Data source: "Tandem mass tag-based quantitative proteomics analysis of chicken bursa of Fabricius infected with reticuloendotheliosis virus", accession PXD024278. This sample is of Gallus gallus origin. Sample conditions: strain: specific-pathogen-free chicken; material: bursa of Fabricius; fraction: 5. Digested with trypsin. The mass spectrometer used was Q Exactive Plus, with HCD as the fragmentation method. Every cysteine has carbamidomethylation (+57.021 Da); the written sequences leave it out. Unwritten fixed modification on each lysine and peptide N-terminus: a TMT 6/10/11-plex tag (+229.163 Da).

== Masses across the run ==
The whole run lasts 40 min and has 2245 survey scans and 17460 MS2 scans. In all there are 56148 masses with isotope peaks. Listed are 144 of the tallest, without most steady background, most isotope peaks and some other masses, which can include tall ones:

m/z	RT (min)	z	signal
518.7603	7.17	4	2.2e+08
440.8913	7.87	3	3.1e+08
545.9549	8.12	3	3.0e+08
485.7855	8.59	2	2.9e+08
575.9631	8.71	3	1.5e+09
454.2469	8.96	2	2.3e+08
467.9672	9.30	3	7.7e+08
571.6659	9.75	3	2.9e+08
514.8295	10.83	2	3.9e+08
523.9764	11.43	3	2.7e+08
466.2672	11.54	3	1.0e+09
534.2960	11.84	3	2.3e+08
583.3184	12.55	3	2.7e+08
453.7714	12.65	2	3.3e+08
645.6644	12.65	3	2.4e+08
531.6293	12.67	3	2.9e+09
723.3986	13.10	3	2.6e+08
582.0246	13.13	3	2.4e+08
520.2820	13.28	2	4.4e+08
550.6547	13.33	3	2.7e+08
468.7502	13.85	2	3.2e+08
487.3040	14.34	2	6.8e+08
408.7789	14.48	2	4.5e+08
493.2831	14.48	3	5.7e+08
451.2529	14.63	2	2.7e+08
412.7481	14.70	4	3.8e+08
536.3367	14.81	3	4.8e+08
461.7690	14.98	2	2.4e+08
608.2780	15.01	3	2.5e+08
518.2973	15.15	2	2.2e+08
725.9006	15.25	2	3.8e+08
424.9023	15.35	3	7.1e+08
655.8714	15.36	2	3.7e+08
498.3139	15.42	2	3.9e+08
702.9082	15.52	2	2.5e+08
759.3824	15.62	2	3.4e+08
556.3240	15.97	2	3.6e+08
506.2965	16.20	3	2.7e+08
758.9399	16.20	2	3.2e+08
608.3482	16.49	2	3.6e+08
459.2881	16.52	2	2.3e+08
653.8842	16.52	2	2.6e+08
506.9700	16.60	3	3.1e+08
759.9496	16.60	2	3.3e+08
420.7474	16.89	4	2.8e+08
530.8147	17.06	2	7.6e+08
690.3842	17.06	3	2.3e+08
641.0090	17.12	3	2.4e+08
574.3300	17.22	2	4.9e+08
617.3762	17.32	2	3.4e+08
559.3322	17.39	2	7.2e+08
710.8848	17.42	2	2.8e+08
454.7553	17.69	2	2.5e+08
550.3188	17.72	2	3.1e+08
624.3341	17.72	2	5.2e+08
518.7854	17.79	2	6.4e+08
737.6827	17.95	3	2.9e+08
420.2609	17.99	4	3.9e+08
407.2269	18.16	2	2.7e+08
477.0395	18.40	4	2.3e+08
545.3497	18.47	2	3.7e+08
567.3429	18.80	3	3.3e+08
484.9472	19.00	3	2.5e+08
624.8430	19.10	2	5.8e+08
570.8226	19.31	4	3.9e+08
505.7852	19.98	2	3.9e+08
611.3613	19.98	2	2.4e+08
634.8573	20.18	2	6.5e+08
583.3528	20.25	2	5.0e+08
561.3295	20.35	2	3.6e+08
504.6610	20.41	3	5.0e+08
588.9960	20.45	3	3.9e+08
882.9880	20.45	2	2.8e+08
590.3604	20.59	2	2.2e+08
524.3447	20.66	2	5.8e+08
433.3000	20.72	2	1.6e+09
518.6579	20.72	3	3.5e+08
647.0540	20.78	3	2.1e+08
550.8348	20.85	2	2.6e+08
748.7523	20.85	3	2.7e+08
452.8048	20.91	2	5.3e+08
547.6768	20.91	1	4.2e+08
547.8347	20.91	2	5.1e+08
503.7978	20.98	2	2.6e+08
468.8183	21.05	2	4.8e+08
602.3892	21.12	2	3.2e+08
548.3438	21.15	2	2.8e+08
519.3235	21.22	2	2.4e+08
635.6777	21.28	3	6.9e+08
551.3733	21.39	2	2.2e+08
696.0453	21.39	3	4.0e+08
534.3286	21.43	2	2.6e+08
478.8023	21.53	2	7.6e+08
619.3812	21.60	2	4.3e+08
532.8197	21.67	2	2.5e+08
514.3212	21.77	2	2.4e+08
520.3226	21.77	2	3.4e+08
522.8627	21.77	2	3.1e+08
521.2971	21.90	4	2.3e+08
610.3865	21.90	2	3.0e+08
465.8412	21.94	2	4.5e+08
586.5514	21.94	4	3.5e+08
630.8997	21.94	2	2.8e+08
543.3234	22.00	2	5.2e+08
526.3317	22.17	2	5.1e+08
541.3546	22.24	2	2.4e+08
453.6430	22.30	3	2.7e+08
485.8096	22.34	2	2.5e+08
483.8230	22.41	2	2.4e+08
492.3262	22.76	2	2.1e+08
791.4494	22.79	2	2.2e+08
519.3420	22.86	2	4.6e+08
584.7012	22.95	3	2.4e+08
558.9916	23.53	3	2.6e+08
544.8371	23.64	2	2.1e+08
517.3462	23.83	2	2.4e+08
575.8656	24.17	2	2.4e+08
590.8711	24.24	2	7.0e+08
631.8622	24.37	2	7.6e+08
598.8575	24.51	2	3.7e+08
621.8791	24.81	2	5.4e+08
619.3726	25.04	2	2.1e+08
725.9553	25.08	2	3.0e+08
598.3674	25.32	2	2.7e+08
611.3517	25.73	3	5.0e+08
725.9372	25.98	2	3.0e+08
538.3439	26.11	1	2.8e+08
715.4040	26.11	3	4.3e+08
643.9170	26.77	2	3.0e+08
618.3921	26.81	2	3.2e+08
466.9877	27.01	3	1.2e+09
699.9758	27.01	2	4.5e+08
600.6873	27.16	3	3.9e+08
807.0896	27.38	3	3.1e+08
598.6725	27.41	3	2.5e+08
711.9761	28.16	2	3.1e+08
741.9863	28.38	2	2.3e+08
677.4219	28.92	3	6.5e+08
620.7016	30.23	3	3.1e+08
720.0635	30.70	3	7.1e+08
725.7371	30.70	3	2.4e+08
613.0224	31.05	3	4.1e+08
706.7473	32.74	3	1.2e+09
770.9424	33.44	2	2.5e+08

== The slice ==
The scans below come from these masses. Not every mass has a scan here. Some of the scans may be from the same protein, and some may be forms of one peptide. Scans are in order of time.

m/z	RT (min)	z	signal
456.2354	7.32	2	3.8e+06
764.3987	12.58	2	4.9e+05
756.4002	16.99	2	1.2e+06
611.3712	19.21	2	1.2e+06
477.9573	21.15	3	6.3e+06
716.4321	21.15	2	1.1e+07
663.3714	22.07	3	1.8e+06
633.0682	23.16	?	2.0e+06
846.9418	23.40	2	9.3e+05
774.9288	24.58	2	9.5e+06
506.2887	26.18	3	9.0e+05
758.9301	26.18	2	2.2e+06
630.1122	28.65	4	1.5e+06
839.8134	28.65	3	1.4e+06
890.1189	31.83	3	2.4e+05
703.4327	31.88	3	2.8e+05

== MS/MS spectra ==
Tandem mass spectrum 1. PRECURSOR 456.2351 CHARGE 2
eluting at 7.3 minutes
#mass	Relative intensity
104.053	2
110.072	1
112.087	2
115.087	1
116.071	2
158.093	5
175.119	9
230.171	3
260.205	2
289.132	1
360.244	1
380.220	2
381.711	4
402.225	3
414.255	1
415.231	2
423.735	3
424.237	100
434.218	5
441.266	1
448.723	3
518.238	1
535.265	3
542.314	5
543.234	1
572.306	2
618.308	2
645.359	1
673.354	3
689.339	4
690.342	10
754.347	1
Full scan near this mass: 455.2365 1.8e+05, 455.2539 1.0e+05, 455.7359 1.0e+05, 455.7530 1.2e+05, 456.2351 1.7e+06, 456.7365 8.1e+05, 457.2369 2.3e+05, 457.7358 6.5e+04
Assignments: none made
Assignment: unassigned

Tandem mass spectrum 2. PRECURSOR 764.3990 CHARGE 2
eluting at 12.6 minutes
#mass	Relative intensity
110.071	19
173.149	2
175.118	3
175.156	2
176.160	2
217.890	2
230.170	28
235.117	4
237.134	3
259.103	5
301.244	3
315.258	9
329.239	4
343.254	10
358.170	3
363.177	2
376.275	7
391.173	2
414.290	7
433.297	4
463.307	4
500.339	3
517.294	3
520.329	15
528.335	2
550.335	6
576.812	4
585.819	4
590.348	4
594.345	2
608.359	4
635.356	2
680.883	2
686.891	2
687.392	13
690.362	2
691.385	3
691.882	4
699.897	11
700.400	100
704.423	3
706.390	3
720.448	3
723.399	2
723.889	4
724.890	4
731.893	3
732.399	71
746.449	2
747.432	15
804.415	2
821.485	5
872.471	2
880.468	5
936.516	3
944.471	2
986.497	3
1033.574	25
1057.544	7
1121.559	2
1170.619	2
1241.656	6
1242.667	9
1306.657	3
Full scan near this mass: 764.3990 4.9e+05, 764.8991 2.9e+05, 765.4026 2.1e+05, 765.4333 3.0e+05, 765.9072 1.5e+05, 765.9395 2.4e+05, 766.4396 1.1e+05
Assignments: 230.170 intact tag | 315.258 a1 | 343.254 b1 | 376.275 y1 | 414.290 b2 | 433.297 y2 | 500.339 a3 | 520.329 y3 | 528.335 b3 | 635.356 y4 | 706.390 y5 | 732.399 prec-CH4SO 2+ | 944.471 b7-CH4SO
Assignment: IANM[+15.9949]M[+15.9949]ADSGK
Probability correct: 0.90
Other contenders: -
Protein: Phospholipase B-like (PLBD1, A0A8V0Y3T8)

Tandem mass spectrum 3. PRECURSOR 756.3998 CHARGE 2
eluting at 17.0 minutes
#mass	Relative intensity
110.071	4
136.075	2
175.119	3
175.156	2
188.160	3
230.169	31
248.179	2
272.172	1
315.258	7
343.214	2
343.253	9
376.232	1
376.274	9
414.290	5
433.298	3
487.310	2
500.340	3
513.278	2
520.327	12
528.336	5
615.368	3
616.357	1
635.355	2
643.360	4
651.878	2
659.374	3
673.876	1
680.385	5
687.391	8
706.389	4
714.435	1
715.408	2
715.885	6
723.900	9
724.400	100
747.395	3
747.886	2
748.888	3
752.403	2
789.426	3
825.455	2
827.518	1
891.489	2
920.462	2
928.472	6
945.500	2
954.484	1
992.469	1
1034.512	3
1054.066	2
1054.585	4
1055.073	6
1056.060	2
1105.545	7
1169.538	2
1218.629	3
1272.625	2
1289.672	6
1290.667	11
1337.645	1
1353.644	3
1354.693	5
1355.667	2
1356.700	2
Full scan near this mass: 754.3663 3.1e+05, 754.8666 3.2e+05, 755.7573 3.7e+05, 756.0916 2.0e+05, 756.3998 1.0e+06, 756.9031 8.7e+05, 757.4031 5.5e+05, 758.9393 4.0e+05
Against scan 2, this peptide measures about 16.00 Da lighter. Recurring here: scan 2's b1, b2, b3, y1, y2, y3, y4 and y5.
Assignments: 230.169 intact tag | 315.258 a1 | 343.253 b1 | 376.274 y1 | 414.290 b2 | 433.298 y2 | 500.340 a3 | 520.327 y3 | 528.336 b3 | 635.355 y4 | 659.374 b4 | 706.389 y5 | 724.400 prec-CH4SO 2+ | 747.395 prec-H2O 2+ | 747.886 prec-NH3 2+ | 789.426 y6-CH4SO | 920.462 y7-CH4SO | 928.472 b7-CH4SO | 992.469 b7 | 1034.512 y8-CH4SO | 1105.545 y9-CH4SO | 1169.538 y9
Assignment: IANMM[+15.9949]ADSGK
Probability correct: 0.95
Other contenders: -
Protein: Phospholipase B-like (PLBD1, A0A8V0Y3T8)

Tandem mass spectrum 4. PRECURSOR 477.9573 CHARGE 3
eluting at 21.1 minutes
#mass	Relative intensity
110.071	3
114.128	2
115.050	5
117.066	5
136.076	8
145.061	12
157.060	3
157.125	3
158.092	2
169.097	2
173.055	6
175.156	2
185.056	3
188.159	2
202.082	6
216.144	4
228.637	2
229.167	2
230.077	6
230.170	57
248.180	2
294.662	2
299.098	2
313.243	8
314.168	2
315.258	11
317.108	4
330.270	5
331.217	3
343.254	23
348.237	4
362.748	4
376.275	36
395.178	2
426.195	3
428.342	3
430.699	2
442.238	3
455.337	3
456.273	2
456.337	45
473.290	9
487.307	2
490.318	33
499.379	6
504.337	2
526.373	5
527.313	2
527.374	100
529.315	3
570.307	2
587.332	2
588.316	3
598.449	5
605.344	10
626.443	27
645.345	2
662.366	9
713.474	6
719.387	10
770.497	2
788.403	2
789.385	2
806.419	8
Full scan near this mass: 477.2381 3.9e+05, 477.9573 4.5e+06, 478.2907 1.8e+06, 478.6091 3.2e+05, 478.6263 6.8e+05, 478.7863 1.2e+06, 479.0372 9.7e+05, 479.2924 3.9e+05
Assignments: 115.050 int(GG) | 117.066 int(SG-CO) | 145.061 int(SG) | 173.055 int(GD) | 202.082 int(SGG) | 230.077 int(DN) | 230.170 intact tag | 294.662 y3-NH3 2+ | 315.258 a1 | 317.108 int(SGGD) | 343.254 b1 | 376.275 y1 | 428.342 a2 | 456.337 b2 | 473.290 y2-NH3 | 490.318 y2 | 499.379 a3 | 527.374 b3 | 587.332 y3-H2O | 588.316 y3-NH3 | 598.449 a4 | 605.344 y3 | 626.443 b4 | 645.345 y4-NH3 | 662.366 y4 | 713.474 b5 | 719.387 y5 | 770.497 b6 | 788.403 y6-H2O | 789.385 y6-NH3 | 806.419 y6
Assignment: ILAVSGGDNK
Probability correct: 0.99
Other contenders: -
Protein: Protein SEC13 homolog (SEC13, A0A8V0ZWR5)

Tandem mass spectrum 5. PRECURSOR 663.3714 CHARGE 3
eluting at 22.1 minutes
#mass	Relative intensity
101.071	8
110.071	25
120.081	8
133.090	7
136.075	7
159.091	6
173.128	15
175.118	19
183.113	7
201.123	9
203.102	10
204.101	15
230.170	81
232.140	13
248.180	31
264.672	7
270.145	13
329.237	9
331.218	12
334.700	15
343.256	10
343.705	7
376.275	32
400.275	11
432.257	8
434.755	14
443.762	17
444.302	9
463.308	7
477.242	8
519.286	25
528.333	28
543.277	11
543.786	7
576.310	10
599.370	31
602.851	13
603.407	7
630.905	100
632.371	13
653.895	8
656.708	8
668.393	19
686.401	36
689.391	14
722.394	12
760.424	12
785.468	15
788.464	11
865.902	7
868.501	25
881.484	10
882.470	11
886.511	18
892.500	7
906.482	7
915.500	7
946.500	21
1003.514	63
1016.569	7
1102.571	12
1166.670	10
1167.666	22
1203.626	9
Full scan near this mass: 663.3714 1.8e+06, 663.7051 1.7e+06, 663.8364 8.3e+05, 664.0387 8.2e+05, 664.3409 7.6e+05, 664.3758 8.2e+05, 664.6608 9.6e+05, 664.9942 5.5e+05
Assignments: 101.071 Imm-Q | 175.118 y1 | 230.170 intact tag | 232.140 y2 | 329.237 b1 | 400.275 b2 | 432.257 y4 | 519.286 y5 | 528.333 b3 | 543.277 y11-NH3 2+ | 599.370 b4 | 632.371 y6 | 668.393 b5-H2O | 686.401 b5 | 760.424 y7 | 785.468 b6 | 868.501 b7-H2O | 886.511 b7 | 946.500 y9 | 1003.514 y10 | 1102.571 y11 | 1203.626 y12
Assignment: VAQASVTVGGEQISSIGR
Probability correct: 0.99
Other contenders: -
Protein: D-aminoacyl-tRNA deacylase (DTD1, A0A8V0Z6M4)

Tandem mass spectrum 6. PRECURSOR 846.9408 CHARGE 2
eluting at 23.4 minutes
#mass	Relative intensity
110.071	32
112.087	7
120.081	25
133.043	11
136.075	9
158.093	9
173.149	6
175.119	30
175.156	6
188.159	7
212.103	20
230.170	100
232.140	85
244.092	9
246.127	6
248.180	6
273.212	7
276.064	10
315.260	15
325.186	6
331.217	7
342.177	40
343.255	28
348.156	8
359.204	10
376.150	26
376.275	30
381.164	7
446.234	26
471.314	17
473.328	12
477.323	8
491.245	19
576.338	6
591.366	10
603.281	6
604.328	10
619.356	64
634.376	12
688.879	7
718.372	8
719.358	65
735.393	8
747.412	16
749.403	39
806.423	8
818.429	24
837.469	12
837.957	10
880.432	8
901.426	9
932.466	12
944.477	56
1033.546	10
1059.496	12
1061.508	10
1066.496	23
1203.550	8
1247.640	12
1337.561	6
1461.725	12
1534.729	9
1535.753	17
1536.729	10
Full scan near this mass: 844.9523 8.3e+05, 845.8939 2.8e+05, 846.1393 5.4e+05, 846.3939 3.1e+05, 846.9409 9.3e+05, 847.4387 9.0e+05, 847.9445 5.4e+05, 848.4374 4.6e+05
Assignments: 112.087 Imm-R-NH3 | 136.075 Imm-Y | 158.093 y1-NH3 | 175.119 y1 | 230.170 intact tag | 232.140 y2 | 315.260 a1 | 343.255 b1 | 446.234 y4 | 471.314 b2 | 603.281 y11-NH3 2+ | 634.376 b3 | 749.403 b4 | 806.423 b5 | 944.477 y9 | 1033.546 b7 | 1059.496 y10 | 1247.640 b9 | 1461.725 b11
Assignment: IQYN[+0.9840]GLNVDVDGR
Probability correct: 0.99
Other contenders: -
Protein: Receptor-type tyrosine-protein phosphatase S (PTPRS, F1NWE3)

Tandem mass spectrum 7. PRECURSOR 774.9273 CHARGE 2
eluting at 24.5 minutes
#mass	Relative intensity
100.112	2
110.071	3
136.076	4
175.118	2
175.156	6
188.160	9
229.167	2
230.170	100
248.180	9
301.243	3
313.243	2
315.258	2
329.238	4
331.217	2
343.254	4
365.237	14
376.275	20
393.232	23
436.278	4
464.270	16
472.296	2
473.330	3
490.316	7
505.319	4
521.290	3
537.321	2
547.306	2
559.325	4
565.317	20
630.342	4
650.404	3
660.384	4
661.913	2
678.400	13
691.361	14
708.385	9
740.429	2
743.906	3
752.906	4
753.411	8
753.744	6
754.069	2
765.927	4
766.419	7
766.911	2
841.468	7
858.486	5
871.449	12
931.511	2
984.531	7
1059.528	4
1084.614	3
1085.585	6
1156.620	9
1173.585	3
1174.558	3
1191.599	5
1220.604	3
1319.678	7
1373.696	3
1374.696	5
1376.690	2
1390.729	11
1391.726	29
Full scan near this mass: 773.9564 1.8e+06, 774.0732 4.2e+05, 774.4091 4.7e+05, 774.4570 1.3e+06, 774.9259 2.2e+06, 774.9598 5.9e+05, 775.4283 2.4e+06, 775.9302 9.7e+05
Assignments: 136.076 Imm-Y | 230.170 intact tag | 365.237 a1 | 376.275 y1 | 393.232 b1 | 436.278 a2 | 464.270 b2 | 490.316 y2 | 537.321 a3 | 547.306 b3-H2O | 565.317 b3 | 650.404 a4 | 660.384 b4-H2O | 678.400 b4 | 691.361 y3-NH3 | 708.385 y3 | 765.927 prec-H2O 2+ | 766.419 prec-NH3 2+ | 841.468 b5 | 871.449 y4 | 984.531 y5 | 1059.528 b6 | 1085.585 y6 | 1156.620 y7 | 1173.585 b7
Assignment: YATLYW[+31.9898]NK
Probability correct: 0.90
Other contenders: -
Protein: Phospholipase B-like (PLBD1, A0A8V0Y3T8)

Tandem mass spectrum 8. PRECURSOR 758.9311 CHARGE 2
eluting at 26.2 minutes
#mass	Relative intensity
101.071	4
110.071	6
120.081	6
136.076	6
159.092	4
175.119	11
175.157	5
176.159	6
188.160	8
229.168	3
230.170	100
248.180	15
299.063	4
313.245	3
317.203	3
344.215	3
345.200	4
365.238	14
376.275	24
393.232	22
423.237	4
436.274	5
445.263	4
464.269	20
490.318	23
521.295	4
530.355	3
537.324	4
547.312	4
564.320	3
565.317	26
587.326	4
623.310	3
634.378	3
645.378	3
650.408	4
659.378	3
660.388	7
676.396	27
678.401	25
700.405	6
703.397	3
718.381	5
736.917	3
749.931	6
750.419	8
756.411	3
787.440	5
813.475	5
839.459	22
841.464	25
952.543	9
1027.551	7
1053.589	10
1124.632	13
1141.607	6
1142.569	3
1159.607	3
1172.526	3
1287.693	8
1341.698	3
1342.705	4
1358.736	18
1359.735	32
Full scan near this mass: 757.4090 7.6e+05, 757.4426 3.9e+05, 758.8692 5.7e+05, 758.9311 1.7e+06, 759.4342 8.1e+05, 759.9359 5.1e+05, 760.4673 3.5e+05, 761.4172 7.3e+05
Relative to scan 7, this peptide measures about 31.99 Da lighter. Recurring here: that scan's b1, b2, b3, b4, b5, y1 and y2. Moved by the same mass: that scan's b6 to 1027.551, y3 to 676.396, y4 to 839.459, y5 to 952.543, y6 to 1053.589.
Assignments: 136.076 Imm-Y | 159.092 Imm-W | 230.170 intact tag | 365.238 a1 | 376.275 y1 | 393.232 b1 | 436.274 a2 | 464.269 b2 | 490.318 y2 | 537.324 a3 | 547.312 b3-H2O | 565.317 b3 | 650.408 a4 | 660.388 b4-H2O | 676.396 y3 | 678.401 b4 | 749.931 prec-H2O 2+ | 750.419 prec-NH3 2+ | 839.459 y4 | 841.464 b5 | 952.543 y5 | 1027.551 b6 | 1053.589 y6 | 1124.632 y7
Assignment: YATLYWNK
Probability correct: 0.99
Other contenders: -
Protein: Phospholipase B-like (PLBD1, A0A8V0Y3T8)

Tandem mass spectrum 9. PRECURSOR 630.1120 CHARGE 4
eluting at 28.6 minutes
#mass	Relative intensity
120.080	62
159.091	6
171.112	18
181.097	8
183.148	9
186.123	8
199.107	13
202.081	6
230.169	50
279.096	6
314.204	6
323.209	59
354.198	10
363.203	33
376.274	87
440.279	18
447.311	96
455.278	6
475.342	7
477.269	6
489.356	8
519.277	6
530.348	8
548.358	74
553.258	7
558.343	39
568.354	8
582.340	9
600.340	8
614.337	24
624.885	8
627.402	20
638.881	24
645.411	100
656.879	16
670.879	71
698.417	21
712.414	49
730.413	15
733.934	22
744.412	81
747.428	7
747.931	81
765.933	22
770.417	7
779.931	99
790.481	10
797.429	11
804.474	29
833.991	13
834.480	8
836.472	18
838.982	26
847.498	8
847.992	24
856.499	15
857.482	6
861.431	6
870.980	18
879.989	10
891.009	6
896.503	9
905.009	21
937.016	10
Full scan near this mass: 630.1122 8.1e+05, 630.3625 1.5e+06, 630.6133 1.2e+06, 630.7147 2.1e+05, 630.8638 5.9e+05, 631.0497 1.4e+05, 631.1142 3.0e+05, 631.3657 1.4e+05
Assignments: 120.080 Imm-F | 171.112 int(PT-CO) | 181.097 int(PT-H2O) | 199.107 int(PT) | 202.081 int(SN) | 230.169 intact tag | 314.204 y4-H2O 2+ | 323.209 y4 2+ | 376.274 y1 | 447.311 y2 | 455.278 b3-CH4SO | 519.277 b3 | 530.348 y3-H2O | 548.358 y3 | 614.337 b9 2+ | 627.402 y4-H2O | 645.411 y4 | 670.879 b10 2+ | 744.412 b11 2+ | 779.931 b12 2+ | 797.429 b6-CH4SO | 836.472 b13 2+ | 861.431 b6 | 870.980 b14-H2O 2+ | 879.989 b14 2+ | 937.016 b15 2+
Assignment: M[+15.9949]AAINDRPIIFALSNPTAK
Probability correct: 0.99
Other contenders: -
Protein: Malic enzyme (LOC121108229, A0A8V0YCT5)

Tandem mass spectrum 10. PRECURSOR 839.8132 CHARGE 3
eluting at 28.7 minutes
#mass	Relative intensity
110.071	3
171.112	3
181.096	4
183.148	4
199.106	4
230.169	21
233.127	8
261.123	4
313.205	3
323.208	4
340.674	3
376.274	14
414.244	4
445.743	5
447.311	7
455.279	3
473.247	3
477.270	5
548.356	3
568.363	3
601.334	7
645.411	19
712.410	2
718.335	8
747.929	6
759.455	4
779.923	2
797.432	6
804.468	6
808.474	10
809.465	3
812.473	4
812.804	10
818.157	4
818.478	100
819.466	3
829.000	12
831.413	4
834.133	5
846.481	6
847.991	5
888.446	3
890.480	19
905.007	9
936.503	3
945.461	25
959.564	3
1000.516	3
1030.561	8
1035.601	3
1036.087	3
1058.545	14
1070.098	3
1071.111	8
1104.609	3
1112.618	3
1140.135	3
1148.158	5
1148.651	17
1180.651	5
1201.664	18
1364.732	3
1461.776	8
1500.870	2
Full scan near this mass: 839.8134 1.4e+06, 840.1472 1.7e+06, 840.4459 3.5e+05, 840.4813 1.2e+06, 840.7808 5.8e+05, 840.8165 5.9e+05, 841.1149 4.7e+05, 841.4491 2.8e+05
Same neutral mass as scan 9, at another charge and at about the same time. Recurring here: scan 9's b12 2+, y1, y2, y3, y4 and y4 2+.
Assignments: 230.169 intact tag | 323.208 y4 2+ | 376.274 y1 | 447.311 y2 | 455.279 b3-CH4SO | 548.356 y3 | 568.363 b4-CH4SO | 645.411 y4 | 759.455 y5 | 779.923 b12 2+ | 797.432 b6-CH4SO | 818.478 prec-CH4SO 3+ | 829.000 y13 2+ | 834.133 prec-NH3 3+ | 846.481 y6 | 959.564 y7 | 1000.516 b7-NH3 | 1035.601 y17 2+ | 1071.111 y18 2+
Assignment: M[+15.9949]AAINDRPIIFALSNPTAK
Probability correct: 0.99
Other contenders: -
Protein: Malic enzyme (LOC121108229, A0A8V0YCT5)
Probably mixed in: DQMNIGGLPYPTLPLHEAPAR, 3+, precursor 840.45. Ions: 414.244 y4 | 718.335 b4 | 831.413 b5 | 888.446 b6 | 890.480 y8 | 945.461 b7 | 1058.545 b8 | 1104.609 y10 | 1201.664 y11 | 1364.732 y12 | 1461.776 y13

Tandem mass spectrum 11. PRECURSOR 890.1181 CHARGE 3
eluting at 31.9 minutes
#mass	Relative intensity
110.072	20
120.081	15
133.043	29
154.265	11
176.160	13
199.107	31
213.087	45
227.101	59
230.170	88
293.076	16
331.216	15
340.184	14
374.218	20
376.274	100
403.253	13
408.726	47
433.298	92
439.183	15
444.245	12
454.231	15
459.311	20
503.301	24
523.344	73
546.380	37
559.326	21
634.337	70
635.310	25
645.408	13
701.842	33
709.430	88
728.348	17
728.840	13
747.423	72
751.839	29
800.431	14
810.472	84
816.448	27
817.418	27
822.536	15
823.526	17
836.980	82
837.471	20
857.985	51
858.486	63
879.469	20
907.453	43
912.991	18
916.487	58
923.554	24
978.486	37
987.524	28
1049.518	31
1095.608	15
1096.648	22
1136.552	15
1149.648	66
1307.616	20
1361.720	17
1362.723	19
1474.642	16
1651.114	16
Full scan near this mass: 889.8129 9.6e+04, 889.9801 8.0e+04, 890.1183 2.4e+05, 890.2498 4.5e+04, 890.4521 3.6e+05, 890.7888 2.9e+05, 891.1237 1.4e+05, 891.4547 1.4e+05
Assignments: 120.081 Imm-F | 133.043 Imm-C(cam) | 230.170 intact tag | 331.216 b1 | 340.184 int(PEI) | 376.274 y1 | 439.183 int(PDPE) | 503.301 b3 | 523.344 y2 | 634.337 b4 | 709.430 y3 | 747.423 b5 | 810.472 y4 | 907.453 b6 | 923.554 y5 | 978.486 b7 | 1049.518 b8 | 1136.552 b9 | 1149.648 y7 | 1307.616 b11 | 1361.720 y9 | 1362.723 y9 M+1
Assignment: TATMLCAASGNPDPEITWFK
Probability correct: 0.99
Other contenders: -
Protein: Receptor-type tyrosine-protein phosphatase S (PTPRS, F1NWE3)

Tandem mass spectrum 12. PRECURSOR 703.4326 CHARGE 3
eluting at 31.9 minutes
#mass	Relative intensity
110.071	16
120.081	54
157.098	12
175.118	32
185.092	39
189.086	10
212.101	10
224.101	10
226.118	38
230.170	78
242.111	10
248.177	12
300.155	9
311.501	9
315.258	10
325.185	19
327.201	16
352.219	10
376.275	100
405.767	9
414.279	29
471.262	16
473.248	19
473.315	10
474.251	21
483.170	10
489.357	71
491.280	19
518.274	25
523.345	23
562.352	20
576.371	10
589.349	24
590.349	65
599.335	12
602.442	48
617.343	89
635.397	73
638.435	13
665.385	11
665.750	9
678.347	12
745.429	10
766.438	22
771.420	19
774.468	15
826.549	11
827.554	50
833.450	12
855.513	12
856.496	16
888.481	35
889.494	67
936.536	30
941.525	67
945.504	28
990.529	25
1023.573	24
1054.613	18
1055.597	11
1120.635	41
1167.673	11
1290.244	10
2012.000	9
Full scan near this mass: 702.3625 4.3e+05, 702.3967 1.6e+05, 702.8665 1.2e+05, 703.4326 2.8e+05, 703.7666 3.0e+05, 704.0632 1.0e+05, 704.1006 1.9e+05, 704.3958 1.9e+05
Assignments: 230.170 intact tag | 325.185 int(INP) | 376.275 y1 | 405.767 y5-NH3 2+ | 414.279 y5 2+ | 489.357 y2 | 518.274 b3 | 589.349 a4 | 599.335 b4-H2O | 602.442 y3 | 617.343 b4 | 771.420 b6 | 827.554 y5 | 941.525 b8 | 1054.613 b9 | 1167.673 b10
Assignment: NSSVPGLGIINPQIIK
Probability correct: 0.99
Other contenders: -
Protein: Zinc finger protein 839 (ZNF839, A0A8V0Z029)

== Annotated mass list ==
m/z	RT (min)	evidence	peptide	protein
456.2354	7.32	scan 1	unlabelled	-
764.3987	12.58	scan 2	IANM[+15.9949]M[+15.9949]ADSGK	PLBD1
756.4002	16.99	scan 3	IANMM[+15.9949]ADSGK	PLBD1
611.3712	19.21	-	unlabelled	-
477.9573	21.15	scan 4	ILAVSGGDNK	SEC13
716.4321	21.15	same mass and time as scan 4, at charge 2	ILAVSGGDNK	SEC13
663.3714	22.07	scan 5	VAQASVTVGGEQISSIGR	DTD1
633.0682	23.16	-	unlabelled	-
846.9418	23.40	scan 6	IQYN[+0.9840]GLNVDVDGR	PTPRS
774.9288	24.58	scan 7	YATLYW[+31.9898]NK	PLBD1
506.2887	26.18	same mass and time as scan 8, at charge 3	YATLYWNK	PLBD1
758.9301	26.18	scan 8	YATLYWNK	PLBD1
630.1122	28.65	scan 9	M[+15.9949]AAINDRPIIFALSNPTAK	Malic enzyme (A0A8V0YCT5)
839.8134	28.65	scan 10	M[+15.9949]AAINDRPIIFALSNPTAK	Malic enzyme (A0A8V0YCT5)
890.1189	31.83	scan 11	TATMLCAASGNPDPEITWFK	PTPRS
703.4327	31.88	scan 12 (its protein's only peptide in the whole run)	NSSVPGLGIINPQIIK	ZNF839 (rests on one peptide)

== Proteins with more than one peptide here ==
- Scans 2, 3, 7 and 8: 2 peptides of Phospholipase B-like (PLBD1, A0A8V0Y3T8). These scans cover residues 30-37 and 324-333 of its 589 residues.
- Scans 6 and 11: 2 peptides of Receptor-type tyrosine-protein phosphatase S (PTPRS, F1NWE3). These scans cover residues 150-169 and 640-652 of its 1516 residues.